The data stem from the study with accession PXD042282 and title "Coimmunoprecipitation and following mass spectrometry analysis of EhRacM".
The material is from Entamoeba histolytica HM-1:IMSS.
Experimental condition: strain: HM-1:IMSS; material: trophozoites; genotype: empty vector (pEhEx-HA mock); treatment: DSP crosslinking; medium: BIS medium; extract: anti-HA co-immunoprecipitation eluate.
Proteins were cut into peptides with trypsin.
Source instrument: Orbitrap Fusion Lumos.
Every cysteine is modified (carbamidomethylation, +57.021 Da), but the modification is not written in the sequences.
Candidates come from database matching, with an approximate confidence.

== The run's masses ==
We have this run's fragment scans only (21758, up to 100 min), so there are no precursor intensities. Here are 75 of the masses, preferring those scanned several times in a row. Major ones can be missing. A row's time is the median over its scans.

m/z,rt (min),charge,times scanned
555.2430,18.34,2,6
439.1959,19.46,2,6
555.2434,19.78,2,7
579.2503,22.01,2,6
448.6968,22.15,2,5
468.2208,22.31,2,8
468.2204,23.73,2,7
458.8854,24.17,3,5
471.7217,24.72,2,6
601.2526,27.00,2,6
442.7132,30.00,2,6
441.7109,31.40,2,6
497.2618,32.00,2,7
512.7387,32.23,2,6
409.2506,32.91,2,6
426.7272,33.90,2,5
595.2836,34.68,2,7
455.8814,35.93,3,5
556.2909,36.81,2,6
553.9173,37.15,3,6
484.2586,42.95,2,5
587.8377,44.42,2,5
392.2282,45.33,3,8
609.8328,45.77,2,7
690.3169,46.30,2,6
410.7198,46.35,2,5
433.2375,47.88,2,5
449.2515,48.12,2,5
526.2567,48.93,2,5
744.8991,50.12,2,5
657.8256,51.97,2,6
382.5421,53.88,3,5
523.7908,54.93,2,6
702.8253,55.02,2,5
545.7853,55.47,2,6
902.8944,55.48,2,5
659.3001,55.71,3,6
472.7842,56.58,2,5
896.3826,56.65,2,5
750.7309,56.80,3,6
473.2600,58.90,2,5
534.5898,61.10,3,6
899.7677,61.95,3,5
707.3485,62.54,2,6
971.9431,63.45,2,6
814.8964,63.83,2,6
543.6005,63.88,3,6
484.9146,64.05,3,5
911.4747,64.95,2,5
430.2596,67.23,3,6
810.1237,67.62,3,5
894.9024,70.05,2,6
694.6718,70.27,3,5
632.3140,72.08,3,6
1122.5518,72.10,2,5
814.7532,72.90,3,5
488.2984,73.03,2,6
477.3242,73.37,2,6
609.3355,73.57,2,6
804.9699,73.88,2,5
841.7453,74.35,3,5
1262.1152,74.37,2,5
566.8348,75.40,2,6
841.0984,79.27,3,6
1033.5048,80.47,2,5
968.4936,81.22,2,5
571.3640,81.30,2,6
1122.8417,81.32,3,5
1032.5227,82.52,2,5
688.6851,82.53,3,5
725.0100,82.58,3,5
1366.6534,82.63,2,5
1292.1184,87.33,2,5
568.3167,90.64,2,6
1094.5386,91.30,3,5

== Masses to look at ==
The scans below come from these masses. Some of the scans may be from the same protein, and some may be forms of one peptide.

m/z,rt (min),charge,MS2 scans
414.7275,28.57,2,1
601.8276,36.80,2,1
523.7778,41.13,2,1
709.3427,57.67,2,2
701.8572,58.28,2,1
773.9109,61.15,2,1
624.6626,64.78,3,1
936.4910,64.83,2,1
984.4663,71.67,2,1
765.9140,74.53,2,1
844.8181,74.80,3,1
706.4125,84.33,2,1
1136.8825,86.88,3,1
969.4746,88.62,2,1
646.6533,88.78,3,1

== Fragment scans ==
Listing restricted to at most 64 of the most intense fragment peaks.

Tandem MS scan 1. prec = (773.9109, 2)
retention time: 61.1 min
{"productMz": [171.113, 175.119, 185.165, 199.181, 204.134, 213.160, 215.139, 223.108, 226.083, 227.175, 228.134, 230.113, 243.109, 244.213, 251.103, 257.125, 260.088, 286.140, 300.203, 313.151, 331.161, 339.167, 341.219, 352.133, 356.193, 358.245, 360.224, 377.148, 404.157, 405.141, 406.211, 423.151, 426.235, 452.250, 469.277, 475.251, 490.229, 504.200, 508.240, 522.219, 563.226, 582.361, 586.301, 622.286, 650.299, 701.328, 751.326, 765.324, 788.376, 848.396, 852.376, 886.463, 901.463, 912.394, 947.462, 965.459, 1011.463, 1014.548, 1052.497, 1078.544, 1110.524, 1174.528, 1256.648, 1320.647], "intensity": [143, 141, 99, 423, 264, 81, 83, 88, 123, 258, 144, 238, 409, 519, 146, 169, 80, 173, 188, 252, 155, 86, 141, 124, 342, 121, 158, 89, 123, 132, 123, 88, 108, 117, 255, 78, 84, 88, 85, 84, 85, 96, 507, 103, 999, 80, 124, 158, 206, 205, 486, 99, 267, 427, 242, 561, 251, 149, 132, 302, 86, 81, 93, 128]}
Best match: ILNQLLTEM[Oxidation]DGVGK
Match confidence: high
Other contenders: none found
Protein: Cdc48-like protein, putative (EHI_176970, C4LY22)
Fragment assignments:
y9 965.459
y8 852.376
a2 199.181
int. LNQ 356.193
y10 1078.544
y9-CH4SO 901.463
y2 204.134
b2 227.175
b4 469.277
y8-CH4SO 788.376
y4 360.224
y10-CH4SO 1014.548
b3 341.219
y12 1320.647
y7 751.326
b4-NH3 452.250
y6 622.286
b5 582.361
y12-CH4SO 1256.648
y5 475.251

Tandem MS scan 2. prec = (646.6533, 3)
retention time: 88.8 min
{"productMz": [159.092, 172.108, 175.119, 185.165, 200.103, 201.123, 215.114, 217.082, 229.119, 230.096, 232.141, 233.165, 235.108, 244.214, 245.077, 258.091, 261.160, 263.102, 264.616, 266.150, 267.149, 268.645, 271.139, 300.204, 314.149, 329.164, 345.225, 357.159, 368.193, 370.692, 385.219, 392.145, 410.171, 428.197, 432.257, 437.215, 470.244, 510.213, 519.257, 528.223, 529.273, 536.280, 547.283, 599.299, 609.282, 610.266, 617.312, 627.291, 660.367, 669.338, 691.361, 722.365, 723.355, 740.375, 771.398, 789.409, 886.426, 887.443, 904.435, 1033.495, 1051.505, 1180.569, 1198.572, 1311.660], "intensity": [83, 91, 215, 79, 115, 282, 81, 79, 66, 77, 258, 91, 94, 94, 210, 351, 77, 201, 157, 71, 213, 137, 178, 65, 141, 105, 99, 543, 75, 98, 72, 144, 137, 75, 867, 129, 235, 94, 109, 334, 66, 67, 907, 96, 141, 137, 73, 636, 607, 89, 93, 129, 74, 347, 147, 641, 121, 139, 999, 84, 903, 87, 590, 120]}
Best match: QAAPCVLFFDELDSIGR
Match confidence: high
Other contenders: none found
Protein: Cdc48-like protein, putative (EHI_176970, C4LY22)
Fragment assignments:
y8 904.435
y5 547.283
y9 1051.505
y4 432.257
y7 789.409
b6 627.291
y6 660.367
y10 1198.572
int. PCV 357.159
int. PC 258.091
b7 740.375
b5 528.223
int. SI 201.123
y2 232.141
int. PCVL 470.244
y1 175.119
int. DE 245.077
int. FD 263.102
b3 271.139
y7-H2O 771.398
int. FDE 392.145
b6-H2O 609.282
b8 887.443
int. FFD 410.171
b6-NH3 610.266
b7-H2O 722.365
y8-H2O 886.426
y11 1311.660
b2 200.103
y3 345.225
a6 599.299
int. FD-CO 235.108
b5-H2O 510.213
a2 172.108
int. LF-CO 233.165
y10-H2O 1180.569
y9-H2O 1033.495
y2-NH3 215.114
int. DE-CO 217.082
int. LF 261.160
int. PC-CO 230.096
b4 368.193
int. APCV 428.197
b7-NH3 723.355
int. PCVLF 617.312
int. LD 229.119
y5-H2O 529.273

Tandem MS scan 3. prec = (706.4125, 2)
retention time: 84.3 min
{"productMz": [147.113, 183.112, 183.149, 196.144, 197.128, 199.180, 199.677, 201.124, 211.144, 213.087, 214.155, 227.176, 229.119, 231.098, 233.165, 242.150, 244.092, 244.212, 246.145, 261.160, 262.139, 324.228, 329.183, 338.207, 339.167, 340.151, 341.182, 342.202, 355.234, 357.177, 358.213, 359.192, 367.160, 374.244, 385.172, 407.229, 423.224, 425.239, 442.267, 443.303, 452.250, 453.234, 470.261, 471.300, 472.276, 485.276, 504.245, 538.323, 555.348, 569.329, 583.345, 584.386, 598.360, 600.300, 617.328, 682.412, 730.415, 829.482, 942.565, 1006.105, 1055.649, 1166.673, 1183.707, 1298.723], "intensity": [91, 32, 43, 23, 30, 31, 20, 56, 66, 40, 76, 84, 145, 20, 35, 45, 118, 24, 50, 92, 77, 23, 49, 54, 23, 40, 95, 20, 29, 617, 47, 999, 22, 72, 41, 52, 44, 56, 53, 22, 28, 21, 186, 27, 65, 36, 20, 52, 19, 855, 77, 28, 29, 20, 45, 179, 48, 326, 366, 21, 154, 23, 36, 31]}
Best match: LDQLLFIPLPDK
Match confidence: high
Other contenders: none found
Protein: Cdc48-like protein, putative (EHI_176970, C4LY22)
Fragment assignments:
y3 359.192
y5 569.329
b3 357.177
y8 942.565
y7 829.482
b4 470.261
y6 682.412
y9 1055.649
b2 229.119
int. DQ 244.092
y3-H2O 341.182
int. LF 261.160
y1 147.113
int. LL 227.176
b5 583.345
y2 262.139
int. QL-CO 214.155
int. LLF 374.244
int. IP 211.144
y4 472.276
a2 201.124
a4 442.267
a3 329.183
b6 730.415
int. FIP 358.213
int. QL 242.150
int. PLPD 423.224
int. IP-CO 183.149
b3-NH3 340.151
int. PD 213.087
y10 1183.707
int. LF-CO 233.165
int. LL-CO 199.180
int. QLL 355.234
b4-H2O 452.250
int. LFIP 471.300
b3-H2O 339.167
y10-NH3 1166.673
int. IPL 324.228
b4-NH3 453.234
a5 555.348

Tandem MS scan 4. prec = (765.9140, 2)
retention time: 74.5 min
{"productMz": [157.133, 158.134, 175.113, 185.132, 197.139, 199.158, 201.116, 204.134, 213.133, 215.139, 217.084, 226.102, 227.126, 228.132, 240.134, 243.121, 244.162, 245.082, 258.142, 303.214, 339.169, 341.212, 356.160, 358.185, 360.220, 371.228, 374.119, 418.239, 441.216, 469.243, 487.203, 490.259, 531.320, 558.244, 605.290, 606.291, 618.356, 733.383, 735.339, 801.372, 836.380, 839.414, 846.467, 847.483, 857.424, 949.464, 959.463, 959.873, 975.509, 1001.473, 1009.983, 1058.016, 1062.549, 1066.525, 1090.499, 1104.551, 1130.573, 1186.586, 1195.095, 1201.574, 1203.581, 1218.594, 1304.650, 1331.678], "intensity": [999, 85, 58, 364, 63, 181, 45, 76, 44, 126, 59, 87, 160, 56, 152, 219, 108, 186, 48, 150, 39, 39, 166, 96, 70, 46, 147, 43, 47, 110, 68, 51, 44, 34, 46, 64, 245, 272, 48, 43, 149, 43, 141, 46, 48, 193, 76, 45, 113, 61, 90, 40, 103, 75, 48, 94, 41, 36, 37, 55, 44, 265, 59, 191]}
Against scan 1, this peptide measures about 15.99 Da lighter. Shared peaks include that scan's y2 and y4. Moved by the same mass: that scan's y6 to 606.291, y7 to 735.339, y8 to 836.380, y9 to 949.464, y10 to 1062.549.
Best match: ILNQLLTEMDGVGK
Match confidence: fairly high
Other contenders: none found
Protein: Cdc48-like protein, putative (EHI_176970, C4LY22)
Fragment assignments:
y9 949.464
y8 836.380
y10 1062.549
y2 204.134
y4 360.220
y6 606.291
y12 1304.650
y7 735.339

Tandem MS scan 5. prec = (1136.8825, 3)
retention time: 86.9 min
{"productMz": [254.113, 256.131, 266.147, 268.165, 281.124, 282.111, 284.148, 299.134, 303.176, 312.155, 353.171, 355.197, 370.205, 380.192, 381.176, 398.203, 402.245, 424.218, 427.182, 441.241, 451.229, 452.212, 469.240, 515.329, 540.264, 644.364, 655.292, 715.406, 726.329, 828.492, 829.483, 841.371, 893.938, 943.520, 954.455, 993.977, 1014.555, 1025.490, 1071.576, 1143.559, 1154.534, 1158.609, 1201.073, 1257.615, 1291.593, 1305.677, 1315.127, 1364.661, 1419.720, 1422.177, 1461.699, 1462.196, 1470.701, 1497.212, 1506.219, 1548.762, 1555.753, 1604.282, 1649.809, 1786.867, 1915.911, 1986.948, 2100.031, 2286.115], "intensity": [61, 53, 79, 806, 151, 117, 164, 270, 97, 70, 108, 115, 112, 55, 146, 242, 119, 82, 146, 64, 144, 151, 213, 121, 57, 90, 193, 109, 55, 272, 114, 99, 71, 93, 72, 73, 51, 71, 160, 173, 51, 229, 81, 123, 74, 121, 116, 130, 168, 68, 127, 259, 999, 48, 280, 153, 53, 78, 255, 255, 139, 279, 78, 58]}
Best match: NSPVAPDVDLDWIAEHTENFSGADLAEIVQR
Match confidence: high
Other contenders: none found
Protein: Cdc48-like protein, putative (EHI_176970, C4LY22)
Fragment assignments:
y26²⁺ 1470.701
int. PVA 268.165
y27²⁺ 1506.219
y18 1986.948
y7 828.492
b3 299.134
y26-NH3²⁺ 1462.196
y15 1649.809
y16 1786.867
b4 398.203
y11 1158.609
b5 469.240
int. PDVDLD 655.292
y20²⁺ 1143.559
y13 1419.720
y10 1071.576
y14 1548.762
b5-NH3 452.212
b3-H2O 281.124
b4-NH3 381.176
int. PDVD 427.182
b5-H2O 451.229
y17 1915.911
y24²⁺ 1364.661
y26-H2O²⁺ 1461.699
y22²⁺ 1257.615
y4 515.329
y12 1305.677
y3 402.245
b3-NH3 282.111
y23²⁺ 1315.127
int. SPVA 355.197
a4 370.205
y6 715.406
y2 303.176
y8 943.520
y21²⁺ 1201.073
y29²⁺ 1604.282
y19 2100.031
b12-H2O 1291.593
y18²⁺ 993.977
y16²⁺ 893.938
int. PDV 312.155
y25²⁺ 1422.177
y20 2286.115
int. PDVDL 540.264
b4-H2O 380.192
y28²⁺ 1555.753
y9 1014.555
y27-H2O²⁺ 1497.212

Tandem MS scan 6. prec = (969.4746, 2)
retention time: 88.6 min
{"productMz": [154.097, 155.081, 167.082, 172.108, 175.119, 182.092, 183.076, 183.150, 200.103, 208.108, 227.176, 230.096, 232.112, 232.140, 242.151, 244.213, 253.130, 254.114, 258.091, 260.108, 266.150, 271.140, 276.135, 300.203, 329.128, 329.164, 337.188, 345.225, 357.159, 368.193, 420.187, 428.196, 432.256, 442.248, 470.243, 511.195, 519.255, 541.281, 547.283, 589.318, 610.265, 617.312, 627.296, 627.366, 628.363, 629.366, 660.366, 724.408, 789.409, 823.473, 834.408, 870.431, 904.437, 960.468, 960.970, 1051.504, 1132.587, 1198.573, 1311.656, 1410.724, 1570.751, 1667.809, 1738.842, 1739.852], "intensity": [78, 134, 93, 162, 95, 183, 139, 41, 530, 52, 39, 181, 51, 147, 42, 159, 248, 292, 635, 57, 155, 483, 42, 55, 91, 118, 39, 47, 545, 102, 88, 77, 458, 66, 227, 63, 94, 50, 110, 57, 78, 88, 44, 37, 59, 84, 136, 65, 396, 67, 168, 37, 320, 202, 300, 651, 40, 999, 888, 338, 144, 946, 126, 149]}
Same neutral mass as scan 2, in a different charge state and at about the same time. Recurring here: that scan's y4, y5, y6, y7, y8, y9, y10 and y11.
Best match: QAAPCVLFFDELDSIGR
Match confidence: high
Other contenders: none found
Protein: Cdc48-like protein, putative (EHI_176970, C4LY22)
Fragment assignments:
y10 1198.573
y14 1667.809
y11 1311.656
y9 1051.504
int. PC 258.091
int. PCV 357.159
b2 200.103
b3 271.140
y4 432.256
y7 789.409
y12 1410.724
y8 904.437
parent-NH3²⁺ 960.970
b3-NH3 254.114
b3-H2O 253.130
int. PCVL 470.243
parent-H2O²⁺ 960.468
b2-H2O 182.092
int. PC-CO 230.096
y14²⁺ 834.408
a2 172.108
y15 M+1 1739.852
y2 232.140
y13 1570.751
b2-NH3 183.076
y6 660.366
y15 1738.842
y5 547.283
b4 368.193
y1 175.119
int. APC 329.128
int. PCVLF 617.312
b6-NH3 610.265
int. APCV 428.196
b5-NH3 511.195
int. CV 260.108
int. CV-CO 232.112
y3 345.225
b6 627.296

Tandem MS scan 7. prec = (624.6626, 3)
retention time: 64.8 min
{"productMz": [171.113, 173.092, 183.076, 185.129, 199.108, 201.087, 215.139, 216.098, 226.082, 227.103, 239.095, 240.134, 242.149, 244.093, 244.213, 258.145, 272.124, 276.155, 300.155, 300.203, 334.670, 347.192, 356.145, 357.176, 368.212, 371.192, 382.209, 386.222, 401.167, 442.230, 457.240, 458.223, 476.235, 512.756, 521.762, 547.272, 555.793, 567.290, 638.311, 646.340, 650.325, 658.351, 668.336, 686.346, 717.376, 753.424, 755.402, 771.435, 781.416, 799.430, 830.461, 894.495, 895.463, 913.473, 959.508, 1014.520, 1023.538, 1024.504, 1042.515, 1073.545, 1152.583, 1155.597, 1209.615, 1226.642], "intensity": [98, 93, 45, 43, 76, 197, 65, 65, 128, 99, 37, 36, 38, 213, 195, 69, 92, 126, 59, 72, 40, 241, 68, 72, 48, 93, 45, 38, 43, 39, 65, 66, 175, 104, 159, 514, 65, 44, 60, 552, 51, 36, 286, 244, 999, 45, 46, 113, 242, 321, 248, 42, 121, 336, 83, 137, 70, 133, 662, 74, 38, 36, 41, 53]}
Best match: EAIRDTINELAVAEAEK
Match confidence: high
Other contenders: none found
Protein: Cdc48-like protein, putative (EHI_176970, C4LY22)
Fragment assignments:
y7 717.376
b9 1042.515
y6 646.340
y5 547.272
b8 913.473
b7 799.430
b6-H2O 668.336
y8 830.461
b6 686.346
b7-H2O 781.416
y3 347.192
int. NE 244.093
b2 201.087
y4 476.235
b9²⁺ 521.762
a9 1014.520
b9-H2O 1024.504
int. NE-H2O 226.082
y2 276.155
b8-H2O 895.463
a7 771.435
b9-H2O²⁺ 512.756
int. AV 171.113
int. AVAE 371.192
a2 173.092
int. AEA 272.124
y9 959.508
y10 1073.545
int. INE 357.176
y2-H2O 258.145
y4-H2O 458.223
int. NE-CO 216.098
int. TI 215.139
b8²⁺ 457.240
int. VAE 300.155
b11 1226.642
b2-H2O 183.076
b5-H2O 567.290
int. AI 185.129
int. AEAE 401.167
b11-NH3 1209.615
b6-H2O²⁺ 334.670
int. AVA 242.149
b10 1155.597
a6 658.351

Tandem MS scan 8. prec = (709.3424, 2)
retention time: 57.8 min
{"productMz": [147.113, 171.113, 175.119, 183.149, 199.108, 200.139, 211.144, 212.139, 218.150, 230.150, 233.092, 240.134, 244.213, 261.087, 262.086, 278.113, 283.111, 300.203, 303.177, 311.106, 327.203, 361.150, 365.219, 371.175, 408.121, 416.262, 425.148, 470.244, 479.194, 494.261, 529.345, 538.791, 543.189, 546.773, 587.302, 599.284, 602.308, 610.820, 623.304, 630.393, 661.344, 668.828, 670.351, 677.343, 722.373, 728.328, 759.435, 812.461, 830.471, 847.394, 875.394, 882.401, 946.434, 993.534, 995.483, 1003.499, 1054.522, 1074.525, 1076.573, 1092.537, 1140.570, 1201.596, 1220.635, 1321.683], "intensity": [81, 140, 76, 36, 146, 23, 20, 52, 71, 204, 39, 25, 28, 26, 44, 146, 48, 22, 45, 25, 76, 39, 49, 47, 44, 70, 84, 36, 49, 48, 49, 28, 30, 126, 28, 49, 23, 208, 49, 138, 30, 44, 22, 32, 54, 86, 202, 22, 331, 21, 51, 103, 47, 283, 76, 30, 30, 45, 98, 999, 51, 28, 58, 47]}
Best match: YNM[Oxidation]YAETLLQR
Match confidence: high
Other contenders: none found
Protein: Cdc48-like protein, putative (EHI_176970, C4LY22)
Fragment assignments:
y7 830.471
y8 993.534
y6 759.435
b2 278.113
y5 630.393
y9-CH4SO 1076.573
b3 425.148
y1 175.119
y3 416.262
y9 1140.570
y4 529.345
y2 303.177
b3-NH3 408.121
b3-CH4SO 361.150
parent-CH4SO²⁺ 677.343
b2-NH3 261.087
y7-H2O 812.461

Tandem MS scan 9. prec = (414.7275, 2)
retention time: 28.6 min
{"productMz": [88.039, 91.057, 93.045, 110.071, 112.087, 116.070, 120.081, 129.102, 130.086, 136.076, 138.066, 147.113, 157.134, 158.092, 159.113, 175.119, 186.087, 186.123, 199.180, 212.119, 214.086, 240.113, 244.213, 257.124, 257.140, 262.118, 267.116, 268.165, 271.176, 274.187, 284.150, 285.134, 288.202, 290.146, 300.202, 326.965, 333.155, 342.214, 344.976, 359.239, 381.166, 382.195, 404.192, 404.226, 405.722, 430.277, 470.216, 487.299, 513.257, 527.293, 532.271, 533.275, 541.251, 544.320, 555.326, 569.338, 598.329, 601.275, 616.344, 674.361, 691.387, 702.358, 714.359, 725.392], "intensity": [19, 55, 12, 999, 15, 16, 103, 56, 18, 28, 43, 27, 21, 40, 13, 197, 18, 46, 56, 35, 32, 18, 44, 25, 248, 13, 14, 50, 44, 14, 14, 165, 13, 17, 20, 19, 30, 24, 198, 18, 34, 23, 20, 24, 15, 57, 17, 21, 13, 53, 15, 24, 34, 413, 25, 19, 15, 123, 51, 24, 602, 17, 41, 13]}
Best match: HFNAALR
Match confidence: high
Other contenders: none found
Protein: Cdc48-like protein, putative (EHI_176970, C4LY22)
Fragment assignments:
immonium H 110.071
y6 691.387
y5 544.320
a2 257.140
y1 175.119
b2 285.134
immonium F 120.081
y4 430.277
y5-NH3 527.293
y2-NH3 271.176
y1-NH3 158.092
b5 541.251
b3-H2O 381.166
int. FNA 333.155
int. NAA 257.124
y3-NH3 342.214
y6-NH3 674.361
int. FNAA 404.192
y3 359.239
int. NA 186.087
b4 470.216
parent-H2O²⁺ 405.722
immonium R-NH3 112.087
a5 513.257
y2 288.202
int. FN 262.118

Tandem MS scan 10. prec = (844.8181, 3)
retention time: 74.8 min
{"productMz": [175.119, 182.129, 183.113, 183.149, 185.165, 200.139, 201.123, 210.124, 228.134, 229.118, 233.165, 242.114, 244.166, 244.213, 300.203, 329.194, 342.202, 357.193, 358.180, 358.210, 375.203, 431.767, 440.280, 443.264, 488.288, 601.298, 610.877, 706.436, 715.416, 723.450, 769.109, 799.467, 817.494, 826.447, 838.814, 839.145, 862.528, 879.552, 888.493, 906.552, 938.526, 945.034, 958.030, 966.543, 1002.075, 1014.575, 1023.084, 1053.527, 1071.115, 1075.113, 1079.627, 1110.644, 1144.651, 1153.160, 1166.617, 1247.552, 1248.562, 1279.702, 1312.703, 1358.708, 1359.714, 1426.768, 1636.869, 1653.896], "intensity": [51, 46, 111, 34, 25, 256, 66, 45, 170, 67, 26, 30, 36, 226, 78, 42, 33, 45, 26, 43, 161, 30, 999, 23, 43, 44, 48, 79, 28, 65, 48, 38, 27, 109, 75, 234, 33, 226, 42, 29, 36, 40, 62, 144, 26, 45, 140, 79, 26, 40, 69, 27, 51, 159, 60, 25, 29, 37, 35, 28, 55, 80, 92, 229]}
Best match: QVFIIGATNRPDILDPALLRPGR
Match confidence: fairly high
Other contenders: none found
Protein: Cdc48-like protein, putative (EHI_176970, C4LY22)
Fragment assignments:
y8²⁺ 440.280
a2 200.139
parent-NH3³⁺ 839.145
b15 1653.896
y8 879.552
b2 228.134
b3 375.203
y21²⁺ 1153.160
y18²⁺ 966.543
y19²⁺ 1023.084
b15-NH3 1636.869
parent-H2O³⁺ 838.814
y20²⁺ 1079.627
int. DI 229.118
int. DI-CO 201.123
y18-NH3²⁺ 958.030
y1 175.119
y21-NH3²⁺ 1144.651
y21³⁺ 769.109
y11²⁺ 610.877
y19-NH3²⁺ 1014.575
b3-H2O 357.193
b2-H2O 210.124
b4 488.288
y3 329.194
b12 1312.703
int. DIL 342.202
y8-NH3 862.528
y8-NH3²⁺ 431.767
b3-NH3 358.180
y20-NH3²⁺ 1071.115

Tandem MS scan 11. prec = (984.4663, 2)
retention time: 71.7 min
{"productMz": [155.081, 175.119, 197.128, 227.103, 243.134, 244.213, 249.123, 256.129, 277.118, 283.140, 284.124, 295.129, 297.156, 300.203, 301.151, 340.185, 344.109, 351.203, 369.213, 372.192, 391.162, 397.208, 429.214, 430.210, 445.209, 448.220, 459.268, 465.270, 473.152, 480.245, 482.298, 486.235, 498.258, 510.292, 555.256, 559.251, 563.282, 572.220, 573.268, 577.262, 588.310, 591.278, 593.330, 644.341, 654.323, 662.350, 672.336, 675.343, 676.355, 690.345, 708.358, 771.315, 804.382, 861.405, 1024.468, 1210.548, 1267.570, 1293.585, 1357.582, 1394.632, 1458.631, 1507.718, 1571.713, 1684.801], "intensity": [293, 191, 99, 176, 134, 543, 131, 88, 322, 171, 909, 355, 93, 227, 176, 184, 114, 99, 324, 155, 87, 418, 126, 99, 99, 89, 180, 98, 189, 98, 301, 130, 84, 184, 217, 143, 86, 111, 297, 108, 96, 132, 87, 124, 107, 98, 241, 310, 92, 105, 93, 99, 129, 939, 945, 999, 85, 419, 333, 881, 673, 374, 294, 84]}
Best match: GPELLTM[Oxidation]WYGESEANVR
Match confidence: high
Other contenders: none found
Protein: Cdc48-like protein, putative (EHI_176970, C4LY22)
Fragment assignments:
y10 1210.548
y9 1024.468
y8 861.405
b3 284.124
y12-CH4SO 1394.632
y12 1458.631
b11 1293.585
b4 397.208
y13-CH4SO 1507.718
y11 1357.582
a4 369.213
y6 675.343
a5 482.298
y13 1571.713
b2 155.081
y1 175.119
b5 510.292
int. PEL 340.185
y4 459.268
int. PE 227.103
int. EL 243.134
y7 804.382
y5 588.310
a3 256.129
b6-H2O 593.330
y14 1684.801

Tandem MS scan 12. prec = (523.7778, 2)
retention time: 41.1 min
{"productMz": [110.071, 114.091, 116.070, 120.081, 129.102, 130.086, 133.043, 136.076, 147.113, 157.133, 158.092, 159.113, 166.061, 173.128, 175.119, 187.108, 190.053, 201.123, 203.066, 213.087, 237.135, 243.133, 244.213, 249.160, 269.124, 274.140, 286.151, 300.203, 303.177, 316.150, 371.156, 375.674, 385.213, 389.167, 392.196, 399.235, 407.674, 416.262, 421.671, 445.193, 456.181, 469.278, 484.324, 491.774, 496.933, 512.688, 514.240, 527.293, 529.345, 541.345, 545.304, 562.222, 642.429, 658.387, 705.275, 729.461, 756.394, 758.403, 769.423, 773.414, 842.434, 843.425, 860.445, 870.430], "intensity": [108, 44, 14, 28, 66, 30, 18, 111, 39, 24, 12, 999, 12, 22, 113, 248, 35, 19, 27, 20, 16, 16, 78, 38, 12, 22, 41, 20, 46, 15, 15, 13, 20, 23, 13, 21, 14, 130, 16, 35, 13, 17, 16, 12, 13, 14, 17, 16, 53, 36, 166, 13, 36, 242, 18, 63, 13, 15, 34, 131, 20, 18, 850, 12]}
Best match: SVSDIEIQR
Match confidence: high
Other contenders: none found
Protein: Cdc48-like protein, putative (EHI_176970, C4LY22)
Fragment assignments:
a2 159.113
y7 860.445
b2 187.108
y5 658.387
y4 545.304
y6 773.414
y3 416.262
y1 175.119
y2 303.177
y2-NH3 286.151
int. SDIE 445.193
int. SD 203.066
b4 389.167
b3 274.140
y3-NH3 399.235
y7-H2O 842.434
y7-NH3 843.425
int. IE 243.133
y4-H2O 527.293
b4-H2O 371.156
int. SDI 316.150
y6-NH3 756.394
y1-NH3 158.092

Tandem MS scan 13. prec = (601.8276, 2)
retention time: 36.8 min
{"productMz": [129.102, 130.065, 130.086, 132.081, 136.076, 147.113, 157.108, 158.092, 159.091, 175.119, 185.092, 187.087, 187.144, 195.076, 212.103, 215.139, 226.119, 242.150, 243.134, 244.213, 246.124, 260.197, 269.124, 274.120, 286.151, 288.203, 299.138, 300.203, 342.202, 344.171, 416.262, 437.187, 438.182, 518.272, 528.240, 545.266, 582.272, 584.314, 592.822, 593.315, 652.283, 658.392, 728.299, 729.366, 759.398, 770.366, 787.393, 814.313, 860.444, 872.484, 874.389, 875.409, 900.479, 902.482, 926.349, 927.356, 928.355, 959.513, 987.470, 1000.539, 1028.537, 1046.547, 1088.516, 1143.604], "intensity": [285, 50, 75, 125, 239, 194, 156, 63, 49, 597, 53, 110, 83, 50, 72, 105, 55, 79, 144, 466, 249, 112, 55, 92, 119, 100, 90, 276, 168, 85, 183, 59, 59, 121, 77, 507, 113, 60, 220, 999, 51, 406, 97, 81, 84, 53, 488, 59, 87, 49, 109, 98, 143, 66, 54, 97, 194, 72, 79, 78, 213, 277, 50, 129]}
Against scan 12, the neutral mass is about 156.10 Da heavier. The peaks in common include scan 12's y1, y3, y5 and y7. Shifted by that mass: that scan's b4 to 545.266 (b5 here).
Best match: RSVSDIEIQR
Match confidence: high
Other contenders: none found
Protein: Cdc48-like protein, putative (EHI_176970, C4LY22)
Fragment assignments:
parent-NH3²⁺ 593.315
y1 175.119
b5 545.266
b7 787.393
y5 658.392
y9 1046.547
parent-H2O²⁺ 592.822
b9 1028.537
y3 416.262
y1-H2O 157.108
int. IE 243.134
b8 900.479
y2-NH3 286.151
int. IE-CO 215.139
y7 860.444
a7 759.398
int. IQ 242.150
a9 1000.539
b5-NH3 528.240
y8 959.513
y1-NH3 158.092
b7-NH3 770.366
a8 872.484

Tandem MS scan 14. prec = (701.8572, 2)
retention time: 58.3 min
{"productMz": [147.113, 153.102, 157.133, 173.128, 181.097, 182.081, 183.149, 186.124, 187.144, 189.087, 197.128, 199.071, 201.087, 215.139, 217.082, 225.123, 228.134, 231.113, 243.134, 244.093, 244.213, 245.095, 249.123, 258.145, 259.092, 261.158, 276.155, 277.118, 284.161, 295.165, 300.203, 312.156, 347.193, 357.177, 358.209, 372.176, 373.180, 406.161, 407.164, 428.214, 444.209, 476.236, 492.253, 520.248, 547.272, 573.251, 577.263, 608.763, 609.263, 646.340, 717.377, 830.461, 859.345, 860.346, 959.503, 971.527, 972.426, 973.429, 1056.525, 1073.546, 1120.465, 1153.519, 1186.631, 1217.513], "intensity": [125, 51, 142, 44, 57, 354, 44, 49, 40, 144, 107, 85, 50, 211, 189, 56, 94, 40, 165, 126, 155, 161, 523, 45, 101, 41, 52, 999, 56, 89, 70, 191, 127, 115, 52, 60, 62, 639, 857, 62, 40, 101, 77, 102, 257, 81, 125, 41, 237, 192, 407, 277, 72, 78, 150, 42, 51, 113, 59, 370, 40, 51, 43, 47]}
Compared with scan 7, the neutral mass is about 469.27 Da lighter. The peaks in common include that scan's y3, y4, y5, y6, y7, y8, y9 and y10. Moved by the same mass: that scan's b6 to 217.082 (b2 here), b8 to 444.209 (b4 here), b9 to 573.251 (b5 here).
Best match: DTINELAVAEAEK
Match confidence: high
Other contenders: none found
Protein: Cdc48-like protein, putative (EHI_176970, C4LY22)
Fragment assignments:
y7 717.377
y10 1073.546
y8 830.461
y5 547.272
y6 646.340
b3-H2O 312.156
b2 217.082
y9 959.503
a2 189.087
y3 347.193
y1 147.113
int. INE 357.177
y4 476.236
b2-H2O 199.071
b5 573.251
int. NELA 428.214
b10 1056.525
y2 276.155
y2-H2O 258.145
y11 1186.631
b4 444.209

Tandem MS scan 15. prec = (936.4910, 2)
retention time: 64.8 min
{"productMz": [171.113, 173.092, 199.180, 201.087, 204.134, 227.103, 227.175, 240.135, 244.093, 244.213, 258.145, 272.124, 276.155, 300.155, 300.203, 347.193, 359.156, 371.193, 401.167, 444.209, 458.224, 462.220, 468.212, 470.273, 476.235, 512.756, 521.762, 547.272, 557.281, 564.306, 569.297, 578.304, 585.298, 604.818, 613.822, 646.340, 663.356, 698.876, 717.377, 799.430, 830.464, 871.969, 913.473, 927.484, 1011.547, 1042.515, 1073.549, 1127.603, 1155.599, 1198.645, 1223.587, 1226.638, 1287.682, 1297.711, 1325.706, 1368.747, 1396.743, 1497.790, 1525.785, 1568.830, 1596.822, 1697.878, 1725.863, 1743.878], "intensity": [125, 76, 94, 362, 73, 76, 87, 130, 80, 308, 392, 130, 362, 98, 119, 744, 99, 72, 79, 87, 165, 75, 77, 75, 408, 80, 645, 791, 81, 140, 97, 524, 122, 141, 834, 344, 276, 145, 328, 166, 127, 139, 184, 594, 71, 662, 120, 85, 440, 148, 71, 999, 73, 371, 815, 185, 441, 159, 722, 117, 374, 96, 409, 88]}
The same neutral mass as scan 7, in a different charge state and at about the same time. Recurring here: that scan's y2, y3, y4, y5, y6, y7, y8 and y10.
Best match: EAIRDTINELAVAEAEK
Match confidence: high
Other contenders: none found
Protein: Cdc48-like protein, putative (EHI_176970, C4LY22)
Fragment assignments:
b11 1226.638
b11²⁺ 613.822
b12 1325.706
y5 547.272
y3 347.193
b14 1525.785
b9 1042.515
b9²⁺ 521.762
parent-H2O²⁺ 927.484
b10²⁺ 578.304
b13 1396.743
b10 1155.599
b16 1725.863
y4 476.235
y2-H2O 258.145
b15 1596.822
a12 1297.711
b2 201.087
y2 276.155
y6 646.340
y7 717.377
b12²⁺ 663.356
a13 1368.747
b8 913.473
b7 799.430
y4-H2O 458.224
a14 1497.790
a11 1198.645
b13²⁺ 698.876
b11-H2O²⁺ 604.818
y16²⁺ 871.969
int. AEA 272.124
y8 830.464
int. AV 171.113
b5 585.298
y10 1073.549
a15 1568.830
int. VAE 300.155
b10-H2O²⁺ 569.297
a16 1697.878
int. DTIN 444.209
a10 1127.603
int. NE 244.093
b9-H2O²⁺ 512.756
int. AEAE 401.167
a2 173.092
b4 470.273
y12 1287.682
int. AVAE 371.193

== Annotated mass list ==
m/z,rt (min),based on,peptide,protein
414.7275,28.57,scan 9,HFNAALR,"Cdc48-like protein, putative (C4LY22)"
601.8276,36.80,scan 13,RSVSDIEIQR,"Cdc48-like protein, putative (C4LY22)"
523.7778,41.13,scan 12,SVSDIEIQR,"Cdc48-like protein, putative (C4LY22)"
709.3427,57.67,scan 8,YNM[Oxidation]YAETLLQR,"Cdc48-like protein, putative (C4LY22)"
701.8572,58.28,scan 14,DTINELAVAEAEK,"Cdc48-like protein, putative (C4LY22)"
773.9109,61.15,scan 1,ILNQLLTEM[Oxidation]DGVGK,"Cdc48-like protein, putative (C4LY22)"
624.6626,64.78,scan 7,EAIRDTINELAVAEAEK,"Cdc48-like protein, putative (C4LY22)"
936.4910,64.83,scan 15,EAIRDTINELAVAEAEK,"Cdc48-like protein, putative (C4LY22)"
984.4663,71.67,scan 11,GPELLTM[Oxidation]WYGESEANVR,"Cdc48-like protein, putative (C4LY22)"
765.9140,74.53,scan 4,ILNQLLTEMDGVGK,"Cdc48-like protein, putative (C4LY22)"
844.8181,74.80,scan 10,QVFIIGATNRPDILDPALLRPGR,"Cdc48-like protein, putative (C4LY22)"
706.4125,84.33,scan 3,LDQLLFIPLPDK,"Cdc48-like protein, putative (C4LY22)"
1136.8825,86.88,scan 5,NSPVAPDVDLDWIAEHTENFSGADLAEIVQR,"Cdc48-like protein, putative (C4LY22)"
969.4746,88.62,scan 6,QAAPCVLFFDELDSIGR,"Cdc48-like protein, putative (C4LY22)"
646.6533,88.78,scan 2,QAAPCVLFFDELDSIGR,"Cdc48-like protein, putative (C4LY22)"

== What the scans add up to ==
- Scans 1, 2, 3, 4, 5, 6, 7, 8, 9, 10, 11, 12, 13, 14 and 15: 12 peptides of Cdc48-like protein, putative (EHI_176970, C4LY22). These scans cover residues 543-559, 567-583, 599-612, 615-649, 662-692, 696-712, 733-739 and 743-763 of its 772 residues.